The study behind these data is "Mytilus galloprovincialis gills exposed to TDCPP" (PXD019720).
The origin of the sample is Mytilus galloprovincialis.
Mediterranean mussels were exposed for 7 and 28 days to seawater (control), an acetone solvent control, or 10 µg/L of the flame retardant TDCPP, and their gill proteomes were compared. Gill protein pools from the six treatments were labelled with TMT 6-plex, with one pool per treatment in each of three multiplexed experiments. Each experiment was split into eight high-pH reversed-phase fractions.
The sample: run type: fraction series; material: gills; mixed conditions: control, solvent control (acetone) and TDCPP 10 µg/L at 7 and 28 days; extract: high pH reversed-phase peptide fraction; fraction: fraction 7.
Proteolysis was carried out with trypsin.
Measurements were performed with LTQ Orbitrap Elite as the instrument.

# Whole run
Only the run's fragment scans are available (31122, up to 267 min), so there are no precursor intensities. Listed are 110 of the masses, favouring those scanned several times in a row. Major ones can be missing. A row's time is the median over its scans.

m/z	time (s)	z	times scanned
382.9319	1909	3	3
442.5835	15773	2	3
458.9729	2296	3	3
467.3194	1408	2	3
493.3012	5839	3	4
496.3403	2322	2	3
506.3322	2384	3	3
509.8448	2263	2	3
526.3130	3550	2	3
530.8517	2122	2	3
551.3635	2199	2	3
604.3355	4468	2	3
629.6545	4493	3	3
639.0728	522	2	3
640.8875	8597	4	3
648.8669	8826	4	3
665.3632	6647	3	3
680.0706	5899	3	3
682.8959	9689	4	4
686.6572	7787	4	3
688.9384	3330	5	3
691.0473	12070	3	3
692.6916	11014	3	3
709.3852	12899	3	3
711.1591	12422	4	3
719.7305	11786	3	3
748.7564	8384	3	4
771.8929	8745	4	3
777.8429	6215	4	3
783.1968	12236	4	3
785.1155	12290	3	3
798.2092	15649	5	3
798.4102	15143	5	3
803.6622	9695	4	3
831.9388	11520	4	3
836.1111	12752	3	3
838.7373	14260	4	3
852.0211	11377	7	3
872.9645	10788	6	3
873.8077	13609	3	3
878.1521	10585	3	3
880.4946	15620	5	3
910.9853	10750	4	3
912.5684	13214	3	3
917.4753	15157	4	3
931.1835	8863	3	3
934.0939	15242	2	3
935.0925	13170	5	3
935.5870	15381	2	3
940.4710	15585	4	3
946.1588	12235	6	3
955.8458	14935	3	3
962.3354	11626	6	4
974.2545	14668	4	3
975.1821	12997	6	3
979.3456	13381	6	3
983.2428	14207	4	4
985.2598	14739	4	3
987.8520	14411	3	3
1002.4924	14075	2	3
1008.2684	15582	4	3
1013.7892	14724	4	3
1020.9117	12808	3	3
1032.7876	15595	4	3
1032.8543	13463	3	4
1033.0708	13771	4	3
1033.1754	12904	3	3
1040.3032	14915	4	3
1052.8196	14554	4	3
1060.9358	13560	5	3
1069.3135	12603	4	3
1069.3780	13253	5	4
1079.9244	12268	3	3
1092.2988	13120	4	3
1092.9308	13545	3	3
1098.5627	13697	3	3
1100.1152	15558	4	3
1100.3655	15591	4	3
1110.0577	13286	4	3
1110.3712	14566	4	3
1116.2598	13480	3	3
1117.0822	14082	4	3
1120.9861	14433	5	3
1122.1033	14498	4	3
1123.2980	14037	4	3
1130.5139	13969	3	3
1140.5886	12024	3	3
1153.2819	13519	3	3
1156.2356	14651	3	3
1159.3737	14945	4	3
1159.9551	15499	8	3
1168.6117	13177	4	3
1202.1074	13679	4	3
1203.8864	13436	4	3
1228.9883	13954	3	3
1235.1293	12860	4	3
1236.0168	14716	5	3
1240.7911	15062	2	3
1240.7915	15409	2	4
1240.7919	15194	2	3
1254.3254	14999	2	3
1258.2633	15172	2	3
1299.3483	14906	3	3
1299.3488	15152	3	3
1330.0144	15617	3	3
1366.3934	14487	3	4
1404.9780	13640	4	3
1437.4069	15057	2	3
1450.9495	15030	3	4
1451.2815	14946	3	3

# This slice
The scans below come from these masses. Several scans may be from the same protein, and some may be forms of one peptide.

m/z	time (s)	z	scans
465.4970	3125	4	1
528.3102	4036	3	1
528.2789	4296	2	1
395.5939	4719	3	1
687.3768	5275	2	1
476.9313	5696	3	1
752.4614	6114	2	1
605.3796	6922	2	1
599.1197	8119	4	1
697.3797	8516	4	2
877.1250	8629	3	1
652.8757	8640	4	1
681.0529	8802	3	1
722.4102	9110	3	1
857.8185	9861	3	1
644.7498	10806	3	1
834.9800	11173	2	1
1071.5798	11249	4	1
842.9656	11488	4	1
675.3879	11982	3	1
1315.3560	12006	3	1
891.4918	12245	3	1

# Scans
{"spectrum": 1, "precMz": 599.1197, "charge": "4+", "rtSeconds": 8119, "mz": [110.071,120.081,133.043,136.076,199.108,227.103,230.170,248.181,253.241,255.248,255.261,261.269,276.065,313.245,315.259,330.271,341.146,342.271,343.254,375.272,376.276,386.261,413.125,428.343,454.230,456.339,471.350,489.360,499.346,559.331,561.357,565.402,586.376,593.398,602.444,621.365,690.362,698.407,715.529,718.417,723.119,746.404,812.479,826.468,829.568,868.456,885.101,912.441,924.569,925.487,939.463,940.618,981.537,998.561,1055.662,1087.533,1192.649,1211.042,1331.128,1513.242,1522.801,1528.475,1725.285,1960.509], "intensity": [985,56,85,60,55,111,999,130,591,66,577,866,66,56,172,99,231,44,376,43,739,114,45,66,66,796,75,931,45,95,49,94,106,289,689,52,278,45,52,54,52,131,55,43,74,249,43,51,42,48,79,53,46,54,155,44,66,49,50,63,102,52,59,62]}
Putative peptide: [TMT6plex]-IIHC[Carbamidomethyl]DLK[TMT6plex]PENILLK[TMT6plex] - firm, 99%
Marked peaks: y1+ at 376.276 | y2+ at 489.360 | y3+ at 602.444 | y4+ at 715.529 | y5+ at 829.568 | y7+ at 1055.662 | b1+ at 343.254 | b2+ at 456.339 | b3+ at 593.398 | b5+ at 868.456 | b6+ at 981.537 | y2-H2O+ at 471.350 | a1+ at 315.259 | a2+ at 428.343 | a3+ at 565.402 | int PE-CO at 199.108 | int PE at 227.103 | int C[Carbamidomethyl]D at 276.065 | int PEN at 341.146 | int HC[Carbamidomethyl]D at 413.125 | int PENI at 454.230 | int DLK[TMT6plex] at 586.376 | int K[TMT6plex]PEN at 698.407 | int C[Carbamidomethyl]DLK[TMT6plex] at 746.404 | imm. H at 110.071 | imm. C(cam) at 133.043 | whole tag at 230.170

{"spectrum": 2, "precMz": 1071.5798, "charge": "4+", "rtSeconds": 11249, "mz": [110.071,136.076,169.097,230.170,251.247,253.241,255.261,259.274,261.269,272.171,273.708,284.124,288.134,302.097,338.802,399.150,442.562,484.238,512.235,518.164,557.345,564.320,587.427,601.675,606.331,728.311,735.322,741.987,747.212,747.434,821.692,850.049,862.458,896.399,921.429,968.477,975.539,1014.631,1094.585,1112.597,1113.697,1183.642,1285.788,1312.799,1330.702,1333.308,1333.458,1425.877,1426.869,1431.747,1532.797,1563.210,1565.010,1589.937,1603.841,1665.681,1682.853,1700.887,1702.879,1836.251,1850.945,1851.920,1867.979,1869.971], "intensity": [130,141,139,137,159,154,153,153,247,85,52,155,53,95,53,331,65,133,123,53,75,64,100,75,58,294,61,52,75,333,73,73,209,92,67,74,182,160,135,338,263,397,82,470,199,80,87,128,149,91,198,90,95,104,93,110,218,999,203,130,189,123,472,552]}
Putative peptide: [TMT6plex]-K[TMT6plex]GS[Dehydrated]ITSVQAIYVPADDLTDPAPATTFAHLDATTVLSR - speculative, 15%; else [TMT6plex]-K[TMT6plex]GSITS[Dehydrated]VQAIYVPADDLTDPAPATTFAHLDATTVLSR - speculative, 15%; else [TMT6plex]-K[TMT6plex]GSIT[Dehydrated]SVQAIYVPADDLTDPAPATTFAHLDATTVLSR - speculative, 5%; else anything else - fair, 65%
Marked peaks (first sequence): y7+ at 747.434 | y8+ at 862.458 | y9+ at 975.539 | y10+ at 1112.597 | y11+ at 1183.642 | y12+ at 1330.702 | y13+ at 1431.747 | y14+ at 1532.797 | y15+ at 1603.841 | y16+ at 1700.887 | b1+ at 587.427 | b6+ at 1014.631 | b7+ at 1113.697 | b7++ at 557.345 | b9+ at 1312.799 | b10+ at 1425.877 | y10-H2O+ at 1094.585 | y16-H2O+ at 1682.853 | y18-H2O+ at 1850.945 | y18-NH3+ at 1851.920 | b29-NH3++ at 1702.879 | int PA at 169.097 | int PAD at 284.124 | int ADD at 302.097 | int PADD at 399.150 | int PADDL at 512.235 | imm. H at 110.071 | imm. Y at 136.076 | whole tag at 230.170 | b10+ 13C at 1426.869

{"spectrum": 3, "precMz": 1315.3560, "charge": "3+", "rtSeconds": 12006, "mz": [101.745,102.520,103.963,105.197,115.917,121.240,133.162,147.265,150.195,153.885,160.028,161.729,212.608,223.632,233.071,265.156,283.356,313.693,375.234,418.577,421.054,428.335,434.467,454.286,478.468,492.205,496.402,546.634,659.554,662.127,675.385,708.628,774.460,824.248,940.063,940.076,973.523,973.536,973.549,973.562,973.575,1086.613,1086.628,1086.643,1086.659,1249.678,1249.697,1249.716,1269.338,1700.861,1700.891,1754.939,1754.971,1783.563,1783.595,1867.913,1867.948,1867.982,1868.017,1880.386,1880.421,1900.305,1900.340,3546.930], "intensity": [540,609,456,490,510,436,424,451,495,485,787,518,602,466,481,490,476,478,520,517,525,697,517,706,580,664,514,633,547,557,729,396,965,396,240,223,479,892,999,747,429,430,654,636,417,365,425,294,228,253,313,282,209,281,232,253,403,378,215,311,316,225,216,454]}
Putative peptide: [TMT6plex]-GSITSVQAIYVPADDLTDPAPATTFAHLDATTVLSR - tentative, 60%; else anything else - tentative, 40%
Marked peaks: y3+ at 375.234 | y16+ at 1700.891 | b5+ at 675.385 | b6+ at 774.460 | b8+ at 973.549 | b9+ at 1086.643 | b10+ at 1249.697

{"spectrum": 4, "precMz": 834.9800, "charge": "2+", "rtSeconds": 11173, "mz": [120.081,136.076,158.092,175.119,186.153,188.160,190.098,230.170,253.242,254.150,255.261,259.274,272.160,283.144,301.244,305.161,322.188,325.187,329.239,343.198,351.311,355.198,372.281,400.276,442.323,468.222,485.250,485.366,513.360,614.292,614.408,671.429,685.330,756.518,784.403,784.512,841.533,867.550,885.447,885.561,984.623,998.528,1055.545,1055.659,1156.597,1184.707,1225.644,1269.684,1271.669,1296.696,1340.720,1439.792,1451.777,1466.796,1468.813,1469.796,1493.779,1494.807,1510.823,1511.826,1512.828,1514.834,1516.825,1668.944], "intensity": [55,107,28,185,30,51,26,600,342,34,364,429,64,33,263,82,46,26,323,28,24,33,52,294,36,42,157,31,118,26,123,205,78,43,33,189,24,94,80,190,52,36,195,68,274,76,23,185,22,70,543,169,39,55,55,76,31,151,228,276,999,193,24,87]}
Putative peptide: [TMT6plex]-VALTGLTVAEYFR - firm, 99%
Marked peaks: y1+ at 175.119 | y2+ at 322.188 | y3+ at 485.250 | y4+ at 614.292 | y5+ at 685.330 | y6+ at 784.403 | y7+ at 885.447 | y8+ at 998.528 | y9+ at 1055.545 | y10+ at 1156.597 | y11+ at 1269.684 | y12+ at 1340.720 | b1+ at 329.239 | b2+ at 400.276 | b3+ at 513.360 | b4+ at 614.408 | b5+ at 671.429 | b6+ at 784.512 | b7+ at 885.561 | b8+ at 984.623 | b9+ at 1055.659 | b10+ at 1184.707 | y1-NH3+ at 158.092 | y2-NH3+ at 305.161 | y3-NH3+ at 468.222 | b7-H2O+ at 867.550 | a1+ at 301.244 | a2+ at 372.281 | a3+ at 485.366 | a6+ at 756.518 | prec+ at 1668.944 | int LTG-H2O at 254.150 | int LTG at 272.160 | int ALTG at 343.198 | imm. F at 120.081 | imm. Y at 136.076 | whole tag at 230.170

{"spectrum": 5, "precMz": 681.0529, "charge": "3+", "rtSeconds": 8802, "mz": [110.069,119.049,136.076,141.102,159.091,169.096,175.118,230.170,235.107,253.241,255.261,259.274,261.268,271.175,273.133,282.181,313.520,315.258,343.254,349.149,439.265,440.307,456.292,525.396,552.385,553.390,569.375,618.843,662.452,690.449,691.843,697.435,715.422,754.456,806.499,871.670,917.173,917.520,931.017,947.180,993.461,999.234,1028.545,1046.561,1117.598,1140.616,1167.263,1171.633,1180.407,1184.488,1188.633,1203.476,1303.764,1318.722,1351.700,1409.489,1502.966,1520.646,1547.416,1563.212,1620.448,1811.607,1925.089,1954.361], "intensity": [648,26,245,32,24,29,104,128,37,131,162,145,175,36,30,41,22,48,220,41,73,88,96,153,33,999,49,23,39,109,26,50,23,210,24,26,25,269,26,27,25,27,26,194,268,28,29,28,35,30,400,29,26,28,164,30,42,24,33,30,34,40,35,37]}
Putative peptide: [TMT6plex]-IPLHYAAEYGQLPALR - firm, 99%
Marked peaks: y1+ at 175.118 | y4+ at 456.292 | y5+ at 569.375 | y6+ at 697.435 | y7+ at 754.456 | y8+ at 917.520 | y9+ at 1046.561 | y10+ at 1117.598 | y11+ at 1188.633 | y12+ at 1351.700 | b1+ at 343.254 | b2+ at 440.307 | b3+ at 553.390 | b4+ at 690.449 | y2-NH3+ at 271.175 | y4-NH3+ at 439.265 | y9-H2O+ at 1028.545 | a1+ at 315.258 | a3+ at 525.396 | a4+ at 662.452 | int PA-CO at 141.102 | int PA at 169.096 | int YA at 235.107 | int LPA at 282.181 | int YGQ at 349.149 | imm. H at 110.069 | imm. Y at 136.076 | whole tag at 230.170

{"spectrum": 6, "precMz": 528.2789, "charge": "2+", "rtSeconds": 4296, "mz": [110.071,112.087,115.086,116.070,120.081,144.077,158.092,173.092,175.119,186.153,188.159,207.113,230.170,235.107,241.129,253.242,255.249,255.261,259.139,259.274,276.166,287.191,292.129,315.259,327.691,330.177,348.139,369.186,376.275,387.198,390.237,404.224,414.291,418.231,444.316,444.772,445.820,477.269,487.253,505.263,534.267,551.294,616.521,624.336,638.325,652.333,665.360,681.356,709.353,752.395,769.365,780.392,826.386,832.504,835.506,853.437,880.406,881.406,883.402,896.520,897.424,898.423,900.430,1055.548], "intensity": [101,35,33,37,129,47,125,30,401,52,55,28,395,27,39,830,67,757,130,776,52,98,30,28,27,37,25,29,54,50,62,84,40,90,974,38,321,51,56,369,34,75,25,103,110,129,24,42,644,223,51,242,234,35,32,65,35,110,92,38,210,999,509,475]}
Putative peptide: [TMT6plex]-GMSFGATR - firm, 99%
Marked peaks: y1+ at 175.119 | y2+ at 276.166 | y4+ at 404.224 | y5+ at 551.294 | y6+ at 638.325 | y7+ at 769.365 | b1+ at 287.191 | b2+ at 418.231 | b3+ at 505.263 | b4+ at 652.333 | b5+ at 709.353 | b6+ at 780.392 | y1-NH3+ at 158.092 | y2-NH3+ at 259.139 | y3-NH3+ at 330.177 | y4-NH3+ at 387.198 | y5-NH3+ at 534.267 | b3-H2O+ at 487.253 | a2+ at 390.237 | a3+ at 477.269 | a4+ at 624.336 | a5+ at 681.356 | a6+ at 752.395 | prec+ at 1055.548 | int SFG at 292.129 | imm. R-NH3 at 112.087 | imm. F at 120.081 | whole tag at 230.170

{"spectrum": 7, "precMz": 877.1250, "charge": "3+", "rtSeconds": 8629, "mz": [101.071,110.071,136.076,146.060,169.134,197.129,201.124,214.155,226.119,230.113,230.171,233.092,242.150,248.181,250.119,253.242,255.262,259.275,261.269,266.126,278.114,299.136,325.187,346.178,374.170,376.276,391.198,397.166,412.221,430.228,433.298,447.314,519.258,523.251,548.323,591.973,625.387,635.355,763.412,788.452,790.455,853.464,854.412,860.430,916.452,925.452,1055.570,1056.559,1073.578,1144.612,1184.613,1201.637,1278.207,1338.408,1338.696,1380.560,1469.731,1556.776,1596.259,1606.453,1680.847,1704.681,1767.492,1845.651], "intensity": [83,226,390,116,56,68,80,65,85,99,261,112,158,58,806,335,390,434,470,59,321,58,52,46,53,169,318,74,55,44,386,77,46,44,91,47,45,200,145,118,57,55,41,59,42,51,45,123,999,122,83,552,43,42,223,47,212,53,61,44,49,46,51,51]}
Putative peptide: NYLQITQSLVMHGAPVNQSDGK[TMT6plex] - firm, 99%
Marked peaks: y1+ at 376.276 | y2+ at 433.298 | y3+ at 548.323 | y4+ at 635.355 | y5+ at 763.412 | y8+ at 1073.578 | y9+ at 1144.612 | y10+ at 1201.637 | y11+ at 1338.696 | y12+ at 1469.731 | b2+ at 278.114 | b3+ at 391.198 | b4+ at 519.258 | b14+ at 1556.776 | y6-NH3+ at 860.430 | y6-H2O++ at 430.228 | y8-H2O+ at 1055.570 | y8-NH3+ at 1056.559 | y10-NH3+ at 1184.613 | b3-NH3+ at 374.170 | a2+ at 250.119 | int PV-CO at 169.134 | int PV at 197.129 | int SL at 201.124 | int LQ-CO at 214.155 | int GAP at 226.119 | int TQ at 230.113 | int LQ at 242.150 | int HGA at 266.126 | int GAPV at 325.187 | int MHGA at 397.166 | imm. Q at 101.071 | imm. H at 110.071 | imm. Y at 136.076 | whole tag at 230.171

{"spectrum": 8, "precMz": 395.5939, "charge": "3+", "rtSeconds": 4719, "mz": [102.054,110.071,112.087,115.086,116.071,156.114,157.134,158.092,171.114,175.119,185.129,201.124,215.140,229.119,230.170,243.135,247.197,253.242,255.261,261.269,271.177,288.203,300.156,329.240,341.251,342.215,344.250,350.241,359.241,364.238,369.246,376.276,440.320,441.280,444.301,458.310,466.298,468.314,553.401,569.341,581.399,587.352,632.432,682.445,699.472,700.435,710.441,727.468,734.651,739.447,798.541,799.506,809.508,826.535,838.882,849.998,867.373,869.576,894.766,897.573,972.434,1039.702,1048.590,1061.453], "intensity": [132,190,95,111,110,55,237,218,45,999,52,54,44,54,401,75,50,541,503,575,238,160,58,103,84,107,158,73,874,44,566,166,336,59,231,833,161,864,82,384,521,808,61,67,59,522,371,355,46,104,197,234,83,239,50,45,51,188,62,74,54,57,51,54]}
Putative peptide: [TMT6plex]-RVLEVAIR - firm, 99%
Marked peaks: y1+ at 175.119 | y2+ at 288.203 | y3+ at 359.241 | y4+ at 458.310 | y5+ at 587.352 | y6+ at 700.435 | y7+ at 799.506 | b4+ at 727.468 | b4++ at 364.238 | b5+ at 826.535 | b6+ at 897.573 | y1-NH3+ at 158.092 | y2-NH3+ at 271.177 | y3-NH3+ at 342.215 | y4-NH3+ at 441.280 | y5-H2O+ at 569.341 | b2-NH3+ at 468.314 | b3-NH3+ at 581.399 | b4-NH3+ at 710.441 | b5-NH3+ at 809.508 | a4+ at 699.472 | a5+ at 798.541 | a6+ at 869.576 | int AI-CO at 157.134 | int VA at 171.114 | int AI at 185.129 | int EV-CO at 201.124 | int LE-CO at 215.140 | int EV at 229.119 | int LE at 243.135 | int EVA at 300.156 | imm. E at 102.054 | imm. R-NH3 at 112.087 | whole tag at 230.170

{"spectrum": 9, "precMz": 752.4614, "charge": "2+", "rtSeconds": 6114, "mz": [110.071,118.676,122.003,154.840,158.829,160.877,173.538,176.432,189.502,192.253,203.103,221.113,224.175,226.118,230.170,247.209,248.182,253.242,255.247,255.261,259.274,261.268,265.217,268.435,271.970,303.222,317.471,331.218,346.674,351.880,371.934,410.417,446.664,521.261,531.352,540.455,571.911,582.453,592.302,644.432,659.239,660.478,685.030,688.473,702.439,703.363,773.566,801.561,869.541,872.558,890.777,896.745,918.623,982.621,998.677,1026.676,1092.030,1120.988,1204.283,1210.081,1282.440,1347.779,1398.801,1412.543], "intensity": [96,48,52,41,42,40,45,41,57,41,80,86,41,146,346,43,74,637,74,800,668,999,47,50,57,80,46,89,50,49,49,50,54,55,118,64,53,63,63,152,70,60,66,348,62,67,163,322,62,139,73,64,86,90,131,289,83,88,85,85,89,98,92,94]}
Putative peptide: [TMT6plex]-TK[TMT6plex]LPQIGSTT - firm, 98%
Marked peaks: y2+ at 221.113 | y7+ at 703.363 | b1+ at 331.218 | b2+ at 688.473 | b3+ at 801.561 | b5+ at 1026.676 | y2-H2O+ at 203.103 | a1+ at 303.222 | a2+ at 660.478 | a3+ at 773.566 | a5+ at 998.677 | whole tag at 230.170

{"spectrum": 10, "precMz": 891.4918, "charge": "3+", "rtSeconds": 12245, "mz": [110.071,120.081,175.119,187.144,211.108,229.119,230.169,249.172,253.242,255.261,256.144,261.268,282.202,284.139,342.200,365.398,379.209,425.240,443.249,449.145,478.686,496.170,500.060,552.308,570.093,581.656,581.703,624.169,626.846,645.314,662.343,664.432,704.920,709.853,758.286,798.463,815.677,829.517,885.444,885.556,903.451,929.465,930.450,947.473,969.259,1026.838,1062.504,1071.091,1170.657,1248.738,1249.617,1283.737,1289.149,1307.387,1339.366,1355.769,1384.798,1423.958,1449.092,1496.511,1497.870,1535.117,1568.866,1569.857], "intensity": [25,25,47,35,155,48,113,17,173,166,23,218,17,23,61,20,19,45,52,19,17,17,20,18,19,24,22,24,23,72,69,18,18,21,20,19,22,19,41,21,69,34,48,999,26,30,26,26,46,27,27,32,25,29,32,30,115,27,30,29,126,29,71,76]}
Putative peptide: [Acetyl]-SVLTLEAK[TMT6plex]LERVDPSTPWGFR - good, 90%
Marked peaks: y1+ at 175.119 | y3+ at 379.209 | y5+ at 662.343 | y8+ at 947.473 | y9+ at 1062.504 | b2+ at 229.119 | b3+ at 342.200 | b4+ at 443.249 | y5-NH3+ at 645.314 | y8-H2O+ at 929.465 | y8-NH3+ at 930.450 | b2-H2O+ at 211.108 | b4-H2O+ at 425.240 | int PW-CO at 256.144 | int PW at 284.139 | imm. F at 120.081 | whole tag at 230.169

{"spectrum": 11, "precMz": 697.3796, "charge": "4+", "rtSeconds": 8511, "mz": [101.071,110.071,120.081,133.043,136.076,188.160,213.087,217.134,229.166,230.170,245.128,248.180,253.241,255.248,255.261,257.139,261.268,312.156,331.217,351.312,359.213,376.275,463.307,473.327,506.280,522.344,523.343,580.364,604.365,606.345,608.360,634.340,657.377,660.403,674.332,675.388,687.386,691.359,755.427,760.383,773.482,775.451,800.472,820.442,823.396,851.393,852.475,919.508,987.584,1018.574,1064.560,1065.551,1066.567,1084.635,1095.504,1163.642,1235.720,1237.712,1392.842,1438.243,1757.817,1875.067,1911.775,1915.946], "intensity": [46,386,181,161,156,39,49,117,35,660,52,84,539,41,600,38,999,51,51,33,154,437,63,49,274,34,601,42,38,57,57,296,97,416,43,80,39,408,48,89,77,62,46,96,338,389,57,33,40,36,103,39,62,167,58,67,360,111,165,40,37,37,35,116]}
Putative peptide: [TMT6plex]-EFQGC[Carbamidomethyl]PFYSK[TMT6plex]PDVIHFK[TMT6plex] - firm, 99%
Marked peaks: y1+ at 376.275 | y2+ at 523.343 | y3+ at 660.403 | y4+ at 773.482 | y6+ at 987.584 | y7+ at 1084.635 | b1+ at 359.213 | b2+ at 506.280 | b3+ at 634.340 | b4+ at 691.359 | b5+ at 851.393 | b7+ at 1095.504 | b4-NH3+ at 674.332 | a1+ at 331.217 | a3+ at 606.345 | a5+ at 823.396 | int PD at 213.087 | int PF-CO at 217.134 | int PF at 245.128 | int PDV at 312.156 | int YSK[TMT6plex] at 608.360 | int SK[TMT6plex]PD at 657.377 | int FYSK[TMT6plex] at 755.427 | int PFYSK[TMT6plex] at 852.475 | imm. Q at 101.071 | imm. H at 110.071 | imm. F at 120.081 | imm. C(cam) at 133.043 | imm. Y at 136.076 | whole tag at 230.170

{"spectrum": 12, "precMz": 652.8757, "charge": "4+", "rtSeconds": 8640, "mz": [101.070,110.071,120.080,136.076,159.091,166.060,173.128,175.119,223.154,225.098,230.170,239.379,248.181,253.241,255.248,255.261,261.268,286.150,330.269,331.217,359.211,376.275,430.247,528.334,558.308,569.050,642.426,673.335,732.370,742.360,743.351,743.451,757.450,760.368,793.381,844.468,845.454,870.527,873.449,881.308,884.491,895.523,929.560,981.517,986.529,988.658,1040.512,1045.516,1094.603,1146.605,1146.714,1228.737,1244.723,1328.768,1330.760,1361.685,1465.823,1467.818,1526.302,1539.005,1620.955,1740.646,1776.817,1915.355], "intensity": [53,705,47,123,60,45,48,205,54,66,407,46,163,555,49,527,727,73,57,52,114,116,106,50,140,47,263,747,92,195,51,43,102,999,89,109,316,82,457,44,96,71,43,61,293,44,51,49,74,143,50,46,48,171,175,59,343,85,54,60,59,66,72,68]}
Putative peptide: [TMT6plex]-EAQDSILHSGNK[TMT6plex]LDLLLQR - firm, 99%
Marked peaks: y1+ at 175.119 | y5+ at 642.426 | y6+ at 757.450 | y7+ at 870.527 | y11++ at 743.451 | b1+ at 359.211 | b2+ at 430.247 | b3+ at 558.308 | b4+ at 673.335 | b5+ at 760.368 | b6+ at 873.449 | b7+ at 986.529 | y2-NH3+ at 286.150 | b5-H2O+ at 742.360 | b5-NH3+ at 743.351 | a1+ at 331.217 | a5+ at 732.370 | a6+ at 845.454 | int HS at 225.098 | imm. Q at 101.070 | imm. H at 110.071 | whole tag at 230.170

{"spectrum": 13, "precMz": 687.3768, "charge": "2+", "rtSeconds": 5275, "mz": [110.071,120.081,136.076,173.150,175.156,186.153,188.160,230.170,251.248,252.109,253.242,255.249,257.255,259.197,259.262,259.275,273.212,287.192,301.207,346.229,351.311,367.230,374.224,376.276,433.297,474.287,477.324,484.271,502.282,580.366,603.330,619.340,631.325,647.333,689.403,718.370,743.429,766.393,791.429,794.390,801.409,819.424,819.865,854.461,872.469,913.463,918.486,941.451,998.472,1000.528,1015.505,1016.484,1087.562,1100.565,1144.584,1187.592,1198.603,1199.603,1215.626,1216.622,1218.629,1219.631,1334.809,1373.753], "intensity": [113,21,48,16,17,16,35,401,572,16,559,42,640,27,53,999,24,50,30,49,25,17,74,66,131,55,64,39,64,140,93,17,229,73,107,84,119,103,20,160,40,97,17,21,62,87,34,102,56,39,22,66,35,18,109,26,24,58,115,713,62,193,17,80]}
Putative peptide: [TMT6plex]-GSQEYFGK[TMT6plex] - firm, 99%
Marked peaks: y1+ at 376.276 | y2+ at 433.297 | y3+ at 580.366 | y4+ at 743.429 | y5+ at 872.469 | y6+ at 1000.528 | y7+ at 1087.562 | b1+ at 287.192 | b2+ at 374.224 | b3+ at 502.282 | b4+ at 631.325 | b5+ at 794.390 | b6+ at 941.451 | b7+ at 998.472 | y5-H2O+ at 854.461 | b3-H2O+ at 484.271 | a1+ at 259.197 | a2+ at 346.229 | a3+ at 474.287 | a4+ at 603.330 | a5+ at 766.393 | a6+ at 913.463 | prec+ at 1373.753 | imm. F at 120.081 | imm. Y at 136.076 | whole tag at 230.170

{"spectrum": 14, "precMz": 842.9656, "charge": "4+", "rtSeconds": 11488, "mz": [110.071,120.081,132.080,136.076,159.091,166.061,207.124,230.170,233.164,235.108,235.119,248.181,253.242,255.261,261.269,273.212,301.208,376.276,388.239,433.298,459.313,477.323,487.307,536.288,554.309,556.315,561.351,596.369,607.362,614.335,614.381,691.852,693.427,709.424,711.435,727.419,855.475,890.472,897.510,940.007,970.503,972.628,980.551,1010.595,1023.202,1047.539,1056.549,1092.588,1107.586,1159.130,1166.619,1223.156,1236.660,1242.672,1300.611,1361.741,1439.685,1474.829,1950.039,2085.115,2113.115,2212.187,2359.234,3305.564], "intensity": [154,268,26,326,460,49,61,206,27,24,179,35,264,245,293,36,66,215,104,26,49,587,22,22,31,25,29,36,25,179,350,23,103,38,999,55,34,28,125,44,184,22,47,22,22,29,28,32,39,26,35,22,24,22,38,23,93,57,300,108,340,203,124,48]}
Putative peptide: [TMT6plex]-ASPELQDGSGERPLIVAYVFLWPHTK[TMT6plex] - firm, 99%
Marked peaks: y1+ at 376.276 | y2+ at 477.323 | y3+ at 614.381 | y4+ at 711.435 | y5+ at 897.510 | y6+ at 1010.595 | b1+ at 301.208 | b2+ at 388.239 | b4+ at 614.335 | b5+ at 727.419 | b6+ at 855.475 | b7+ at 970.503 | b11+ at 1300.611 | b15++ at 890.472 | b16++ at 940.007 | b17+ at 1950.039 | b18+ at 2113.115 | b19+ at 2212.187 | b20+ at 2359.234 | b21++ at 1236.660 | y2-H2O+ at 459.313 | y3-H2O+ at 596.369 | y4-H2O+ at 693.427 | b12-NH3+ at 1439.685 | a1+ at 273.212 | a18+ at 2085.115 | int PH-CO at 207.124 | int AY at 235.108 | int PH at 235.119 | imm. H at 110.071 | imm. F at 120.081 | imm. Y at 136.076 | imm. W at 159.091 | whole tag at 230.170

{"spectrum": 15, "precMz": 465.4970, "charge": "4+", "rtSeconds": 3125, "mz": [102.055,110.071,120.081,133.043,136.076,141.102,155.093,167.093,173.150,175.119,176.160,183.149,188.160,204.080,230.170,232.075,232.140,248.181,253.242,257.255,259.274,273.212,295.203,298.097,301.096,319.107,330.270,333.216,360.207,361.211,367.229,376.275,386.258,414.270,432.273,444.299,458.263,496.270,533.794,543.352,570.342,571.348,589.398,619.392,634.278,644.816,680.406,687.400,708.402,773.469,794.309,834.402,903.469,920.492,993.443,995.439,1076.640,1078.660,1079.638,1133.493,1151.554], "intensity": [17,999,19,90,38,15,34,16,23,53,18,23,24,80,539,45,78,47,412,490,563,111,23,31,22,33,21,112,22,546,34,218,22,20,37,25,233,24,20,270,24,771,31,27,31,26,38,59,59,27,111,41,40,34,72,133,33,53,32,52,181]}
Putative peptide: [TMT6plex]-MPLHC[Carbamidomethyl]ASEDGRK[TMT6plex] - firm, 99%
Marked peaks: y1+ at 376.275 | y3+ at 589.398 | y3++ at 295.203 | y6+ at 920.492 | y7++ at 496.270 | y8+ at 1151.554 | y9++ at 644.816 | b1+ at 361.211 | b2+ at 458.263 | b3+ at 571.348 | b4+ at 708.402 | y4-NH3+ at 687.400 | y6-NH3+ at 903.469 | a1+ at 333.216 | a3+ at 543.352 | a4+ at 680.406 | int C[Carbamidomethyl]A-CO at 204.080 | int C[Carbamidomethyl]A at 232.075 | int HC[Carbamidomethyl] at 298.097 | int C[Carbamidomethyl]AS-H2O at 301.096 | int C[Carbamidomethyl]AS at 319.107 | imm. E at 102.055 | imm. H at 110.071 | imm. C(cam) at 133.043 | whole tag at 230.170

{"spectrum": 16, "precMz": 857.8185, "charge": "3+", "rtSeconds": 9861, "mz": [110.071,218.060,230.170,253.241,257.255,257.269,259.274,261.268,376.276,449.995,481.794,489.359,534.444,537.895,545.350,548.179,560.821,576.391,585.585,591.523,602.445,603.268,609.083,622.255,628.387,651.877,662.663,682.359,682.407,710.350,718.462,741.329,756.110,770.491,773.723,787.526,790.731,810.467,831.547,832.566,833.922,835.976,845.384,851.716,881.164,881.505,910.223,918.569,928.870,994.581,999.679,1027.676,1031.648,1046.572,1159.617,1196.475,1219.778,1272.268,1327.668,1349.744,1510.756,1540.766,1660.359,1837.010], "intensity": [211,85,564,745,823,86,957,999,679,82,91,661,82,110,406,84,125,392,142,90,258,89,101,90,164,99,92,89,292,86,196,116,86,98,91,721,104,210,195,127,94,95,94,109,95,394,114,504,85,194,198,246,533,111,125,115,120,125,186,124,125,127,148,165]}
Putative peptide: [TMT6plex]-TTLHGAAIC[Carbamidomethyl]GDTILMGQLLK[TMT6plex] - firm, 99%
Marked peaks: y1+ at 376.276 | y2+ at 489.359 | y3+ at 602.445 | y5+ at 787.526 | y6+ at 918.569 | y7+ at 1031.648 | b3+ at 545.350 | b4+ at 682.407 | b6+ at 810.467 | b7+ at 881.505 | b8+ at 994.581 | y5-NH3+ at 770.491 | imm. H at 110.071 | whole tag at 230.170

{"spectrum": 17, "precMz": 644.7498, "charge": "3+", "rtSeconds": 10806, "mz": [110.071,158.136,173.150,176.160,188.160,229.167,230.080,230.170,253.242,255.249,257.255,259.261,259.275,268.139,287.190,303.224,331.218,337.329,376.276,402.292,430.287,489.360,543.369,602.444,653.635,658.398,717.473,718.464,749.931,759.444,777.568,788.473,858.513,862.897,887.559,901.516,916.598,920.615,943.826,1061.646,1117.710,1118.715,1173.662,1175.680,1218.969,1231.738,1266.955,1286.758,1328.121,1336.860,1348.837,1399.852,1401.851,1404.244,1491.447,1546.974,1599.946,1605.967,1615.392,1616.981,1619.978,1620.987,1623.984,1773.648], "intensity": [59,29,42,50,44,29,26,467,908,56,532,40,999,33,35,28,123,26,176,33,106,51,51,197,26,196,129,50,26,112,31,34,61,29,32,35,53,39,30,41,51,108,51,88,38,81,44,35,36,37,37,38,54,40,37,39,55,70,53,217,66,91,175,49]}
Putative peptide: [TMT6plex]-TVIDTVK[TMT6plex]DLLK[TMT6plex] - firm, 99%
Marked peaks: y1+ at 376.276 | y2+ at 489.360 | y3+ at 602.444 | y4+ at 717.473 | b1+ at 331.218 | b2+ at 430.287 | b3+ at 543.369 | b4+ at 658.398 | b5+ at 759.444 | b6+ at 858.513 | a1+ at 303.224 | a2+ at 402.292 | whole tag at 230.170

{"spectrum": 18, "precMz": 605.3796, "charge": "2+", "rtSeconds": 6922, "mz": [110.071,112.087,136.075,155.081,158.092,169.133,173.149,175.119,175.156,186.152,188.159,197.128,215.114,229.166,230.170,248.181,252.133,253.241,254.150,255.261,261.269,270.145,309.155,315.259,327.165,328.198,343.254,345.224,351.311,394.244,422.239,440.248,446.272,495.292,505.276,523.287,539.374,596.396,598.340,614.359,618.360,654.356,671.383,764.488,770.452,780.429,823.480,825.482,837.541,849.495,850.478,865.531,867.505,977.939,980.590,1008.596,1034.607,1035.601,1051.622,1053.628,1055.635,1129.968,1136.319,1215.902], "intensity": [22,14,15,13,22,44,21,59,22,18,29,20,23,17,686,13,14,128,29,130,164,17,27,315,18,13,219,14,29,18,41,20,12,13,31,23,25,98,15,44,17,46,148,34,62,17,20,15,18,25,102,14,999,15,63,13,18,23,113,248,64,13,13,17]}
Putative peptide: [TMT6plex]-IPVGPATLGR - firm, 99%
Marked peaks: y1+ at 175.119 | y3+ at 345.224 | y4+ at 446.272 | y6+ at 614.359 | y7+ at 671.383 | y8+ at 770.452 | y9+ at 867.505 | b1+ at 343.254 | b3+ at 539.374 | b4+ at 596.396 | b6+ at 764.488 | b7+ at 865.531 | y1-NH3+ at 158.092 | y2-NH3+ at 215.114 | y3-NH3+ at 328.198 | y7-NH3+ at 654.356 | y9-H2O+ at 849.495 | y9-NH3+ at 850.478 | a1+ at 315.259 | a7+ at 837.541 | int GP at 155.081 | int PV-CO at 169.133 | int PV at 197.128 | int PAT-H2O at 252.133 | int PVG at 254.150 | int PAT at 270.145 | int GPAT at 327.165 | int PVGPA at 422.239 | int PATLG at 440.248 | int PVGPAT at 523.287 | imm. R-NH3 at 112.087 | whole tag at 230.170

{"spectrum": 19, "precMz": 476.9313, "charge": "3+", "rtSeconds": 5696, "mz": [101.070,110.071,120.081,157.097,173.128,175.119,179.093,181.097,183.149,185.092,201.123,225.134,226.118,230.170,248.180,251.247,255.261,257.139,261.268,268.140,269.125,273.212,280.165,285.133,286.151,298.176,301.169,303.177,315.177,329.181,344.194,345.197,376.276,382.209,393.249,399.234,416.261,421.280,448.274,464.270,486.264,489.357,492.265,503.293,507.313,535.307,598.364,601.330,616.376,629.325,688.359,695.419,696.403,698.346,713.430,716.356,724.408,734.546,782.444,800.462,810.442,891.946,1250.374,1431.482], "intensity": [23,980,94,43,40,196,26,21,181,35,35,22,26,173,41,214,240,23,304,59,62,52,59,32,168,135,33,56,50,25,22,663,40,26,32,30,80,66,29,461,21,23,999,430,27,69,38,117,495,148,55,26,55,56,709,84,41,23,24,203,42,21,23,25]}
Putative peptide: [TMT6plex]-DFHSPLSIQR - firm, 99%
Marked peaks: y1+ at 175.119 | y2+ at 303.177 | y3+ at 416.261 | y4+ at 503.293 | y5+ at 616.376 | y6+ at 713.430 | y7+ at 800.462 | b1+ at 345.197 | b2+ at 492.265 | b3+ at 629.325 | b4+ at 716.356 | y2-NH3+ at 286.151 | y3-NH3+ at 399.234 | y4-NH3+ at 486.264 | y5-H2O+ at 598.364 | y6-H2O+ at 695.419 | y6-NH3+ at 696.403 | y7-H2O+ at 782.444 | b4-H2O+ at 698.346 | a2+ at 464.270 | a3+ at 601.330 | a4+ at 688.359 | int SP-CO at 157.097 | int LS-CO at 173.128 | int SP at 185.092 | int LS at 201.123 | int FH-CO at 257.139 | int SPL-H2O at 280.165 | int FH at 285.133 | int SPL at 298.176 | int SIQ at 329.181 | imm. Q at 101.070 | imm. H at 110.071 | imm. F at 120.081 | whole tag at 230.170

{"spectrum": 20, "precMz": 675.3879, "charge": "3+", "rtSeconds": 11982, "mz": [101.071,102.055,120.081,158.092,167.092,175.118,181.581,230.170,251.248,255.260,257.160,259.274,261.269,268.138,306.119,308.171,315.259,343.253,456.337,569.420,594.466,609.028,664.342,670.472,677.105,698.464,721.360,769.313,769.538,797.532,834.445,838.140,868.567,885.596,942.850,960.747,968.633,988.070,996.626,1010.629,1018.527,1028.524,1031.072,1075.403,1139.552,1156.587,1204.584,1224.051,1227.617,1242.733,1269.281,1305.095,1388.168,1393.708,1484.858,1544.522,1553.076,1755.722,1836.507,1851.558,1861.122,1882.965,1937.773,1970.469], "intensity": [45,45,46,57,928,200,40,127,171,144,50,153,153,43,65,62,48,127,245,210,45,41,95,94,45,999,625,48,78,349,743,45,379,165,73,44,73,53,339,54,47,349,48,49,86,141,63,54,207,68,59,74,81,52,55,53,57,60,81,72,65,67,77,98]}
Putative peptide: [TMT6plex]-LILEVAQH[Carbamidomethyl]LGENFVR - good, 90%
Marked peaks: y1+ at 175.118 | y5+ at 664.342 | y6+ at 721.360 | y7+ at 834.445 | y8+ at 1028.524 | y9+ at 1156.587 | y10+ at 1227.617 | b1+ at 343.253 | b2+ at 456.337 | b3+ at 569.420 | b4+ at 698.464 | b5+ at 797.532 | b6+ at 868.567 | b7+ at 996.626 | y1-NH3+ at 158.092 | y2-NH3+ at 257.160 | y9-NH3+ at 1139.552 | a1+ at 315.259 | a4+ at 670.472 | a5+ at 769.538 | a7+ at 968.633 | int H[Carbamidomethyl]L at 308.171 | imm. Q at 101.071 | imm. E at 102.055 | imm. F at 120.081 | whole tag at 230.170

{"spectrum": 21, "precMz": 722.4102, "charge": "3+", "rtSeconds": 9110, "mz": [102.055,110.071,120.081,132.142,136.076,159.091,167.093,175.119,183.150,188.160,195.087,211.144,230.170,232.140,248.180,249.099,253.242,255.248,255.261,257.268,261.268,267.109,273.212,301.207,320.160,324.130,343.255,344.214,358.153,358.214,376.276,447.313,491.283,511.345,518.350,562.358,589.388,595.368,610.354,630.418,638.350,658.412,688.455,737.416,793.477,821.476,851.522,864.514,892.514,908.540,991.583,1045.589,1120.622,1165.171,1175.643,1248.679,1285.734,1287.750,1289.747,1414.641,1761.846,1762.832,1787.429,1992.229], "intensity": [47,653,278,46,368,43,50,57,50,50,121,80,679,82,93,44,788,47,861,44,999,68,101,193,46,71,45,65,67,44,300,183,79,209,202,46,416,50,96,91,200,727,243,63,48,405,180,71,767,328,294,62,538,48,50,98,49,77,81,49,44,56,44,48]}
Putative peptide: [TMT6plex]-APLFYAVEHGYVAAAK[TMT6plex] - firm, 99%
Marked peaks: y1+ at 376.276 | y2+ at 447.313 | y3+ at 518.350 | y4+ at 589.388 | y5+ at 688.455 | y6+ at 851.522 | y7+ at 908.540 | b1+ at 301.207 | b3+ at 511.345 | b4+ at 658.412 | b5+ at 821.476 | b6+ at 892.514 | b7+ at 991.583 | b8+ at 1120.622 | a1+ at 273.212 | a4+ at 630.418 | a5+ at 793.477 | a6+ at 864.514 | int HG-CO at 167.093 | int PL-CO at 183.150 | int HG at 195.087 | int PL at 211.144 | int EH-H2O at 249.099 | int EH at 267.109 | int GYV at 320.160 | int EHG at 324.130 | int HGY at 358.153 | int PLF at 358.214 | imm. E at 102.055 | imm. H at 110.071 | imm. F at 120.081 | imm. Y at 136.076 | whole tag at 230.170

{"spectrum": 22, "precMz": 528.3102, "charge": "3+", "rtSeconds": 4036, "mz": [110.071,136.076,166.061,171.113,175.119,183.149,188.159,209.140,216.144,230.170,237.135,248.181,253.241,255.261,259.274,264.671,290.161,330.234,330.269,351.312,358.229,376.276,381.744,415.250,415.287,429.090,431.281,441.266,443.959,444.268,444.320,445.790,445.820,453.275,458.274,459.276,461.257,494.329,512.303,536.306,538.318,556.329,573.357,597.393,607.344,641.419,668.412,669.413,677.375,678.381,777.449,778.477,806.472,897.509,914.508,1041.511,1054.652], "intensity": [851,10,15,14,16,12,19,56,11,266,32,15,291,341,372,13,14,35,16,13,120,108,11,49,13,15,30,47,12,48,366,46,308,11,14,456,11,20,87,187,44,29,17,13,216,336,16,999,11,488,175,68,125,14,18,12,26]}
Putative peptide: [TMT6plex]-QTPLHVAAC[Carbamidomethyl]K[TMT6plex] - firm, 99%
Marked peaks: y1+ at 376.276 | y2+ at 536.306 | y3+ at 607.344 | y4+ at 678.381 | y5+ at 777.449 | y6+ at 914.508 | b1+ at 358.229 | b2+ at 459.276 | b3+ at 556.329 | b4+ at 669.413 | b5+ at 806.472 | b6++ at 453.275 | b2-H2O+ at 441.266 | b3-H2O+ at 538.318 | b6-H2O++ at 444.268 | a1+ at 330.234 | a2+ at 431.281 | a4+ at 641.419 | a5+ at 778.477 | int VA at 171.113 | int HV-CO at 209.140 | int HV at 237.135 | imm. H at 110.071 | whole tag at 230.170

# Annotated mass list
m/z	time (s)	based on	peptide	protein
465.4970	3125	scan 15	[TMT6plex]-MPLHC[Carbamidomethyl]ASEDGRK[TMT6plex]	Uncharacterized protein (A0A8B6FD06)
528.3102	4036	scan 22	[TMT6plex]-QTPLHVAAC[Carbamidomethyl]K[TMT6plex]	Uncharacterized protein (A0A8B6FD06)
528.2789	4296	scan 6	[TMT6plex]-GMSFGATR	Uncharacterized protein (A0A8B6EAN8)
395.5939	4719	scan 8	[TMT6plex]-RVLEVAIR	Uncharacterized protein (A0A8B6FD06)
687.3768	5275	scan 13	[TMT6plex]-GSQEYFGK[TMT6plex]	thioredoxin-dependent peroxiredoxin (A0A8B6FK09)
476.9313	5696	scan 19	[TMT6plex]-DFHSPLSIQR	LIM domain-binding protein 3 (A0A8B6FJF6)
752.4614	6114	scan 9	[TMT6plex]-TK[TMT6plex]LPQIGSTT	dual-specificity kinase (A0A8B6G6K2)
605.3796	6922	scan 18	[TMT6plex]-IPVGPATLGR	ATP synthase subunit beta (A0A8B6H7T7)
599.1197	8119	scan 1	[TMT6plex]-IIHC[Carbamidomethyl]DLK[TMT6plex]PENILLK[TMT6plex]	dual-specificity kinase (A0A8B6G6K2)
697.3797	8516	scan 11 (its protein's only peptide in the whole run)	[TMT6plex]-EFQGC[Carbamidomethyl]PFYSK[TMT6plex]PDVIHFK[TMT6plex]	Uncharacterized protein (A0A8B6EF87) (rests on one peptide)
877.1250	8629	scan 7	NYLQITQSLVMHGAPVNQSDGK[TMT6plex]	Uncharacterized protein (A0A8B6FD06)
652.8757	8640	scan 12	[TMT6plex]-EAQDSILHSGNK[TMT6plex]LDLLLQR	LIM domain-binding protein 3 (A0A8B6FJF6)
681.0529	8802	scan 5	[TMT6plex]-IPLHYAAEYGQLPALR	Uncharacterized protein (A0A8B6FD06)
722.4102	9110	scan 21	[TMT6plex]-APLFYAVEHGYVAAAK[TMT6plex]	Uncharacterized protein (A0A8B6FD06)
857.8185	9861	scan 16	[TMT6plex]-TTLHGAAIC[Carbamidomethyl]GDTILMGQLLK[TMT6plex]	Uncharacterized protein (A0A8B6FD06)
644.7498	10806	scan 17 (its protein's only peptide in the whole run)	[TMT6plex]-TVIDTVK[TMT6plex]DLLK[TMT6plex]	Arf-GAP with GTPase, ANK repeat and PH domain-containing protein 1/3 (A0A8B6EYH6) (rests on one peptide)
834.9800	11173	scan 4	[TMT6plex]-VALTGLTVAEYFR	ATP synthase subunit beta (A0A8B6H7T7)
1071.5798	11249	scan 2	[TMT6plex]-K[TMT6plex]GS[Dehydrated]ITSVQAIYVPADDLTDPAPATTFAHLDATTVLSR (only a guess)	ATP synthase subunit beta (A0A8B6H7T7), if the peptide is right
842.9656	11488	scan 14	[TMT6plex]-ASPELQDGSGERPLIVAYVFLWPHTK[TMT6plex]	Uncharacterized protein (A0A8B6FD06)
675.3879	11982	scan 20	[TMT6plex]-LILEVAQH[Carbamidomethyl]LGENFVR	ATP synthase subunit beta (A0A8B6H7T7)
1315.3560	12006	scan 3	[TMT6plex]-GSITSVQAIYVPADDLTDPAPATTFAHLDATTVLSR (uncertain)	ATP synthase subunit beta (A0A8B6H7T7), if the peptide is right
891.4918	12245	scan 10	[Acetyl]-SVLTLEAK[TMT6plex]LERVDPSTPWGFR	LIM domain-binding protein 3 (A0A8B6FJF6)

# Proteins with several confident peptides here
- Scans 1 and 9: 2 peptides of dual-specificity kinase (MGAL_10B045997, A0A8B6G6K2). These scans cover residues 307-320 and 560-569 of its 569 residues.
- Scans 4, 18 and 20: 3 peptides of ATP synthase subunit beta (MGAL_10B034457, A0A8B6H7T7). These scans cover residues 121-135, 160-169 and 308-320 of its 554 residues. Scans 2 and 3 may belong here too.
- Scans 5, 7, 8, 14, 15, 16, 21 and 22: 8 peptides of Uncharacterized protein (MGAL_10B005399, A0A8B6FD06). These scans cover residues 136-155, 169-184, 202-217, 235-246, 277-298, 366-375, 466-473 and 537-562 of its 596 residues.
- Scans 10, 12 and 19: 3 peptides of LIM domain-binding protein 3 (MGAL_10B071137, A0A8B6FJF6). These scans cover residues 2-22, 28-37 and 70-88 of its 172 residues.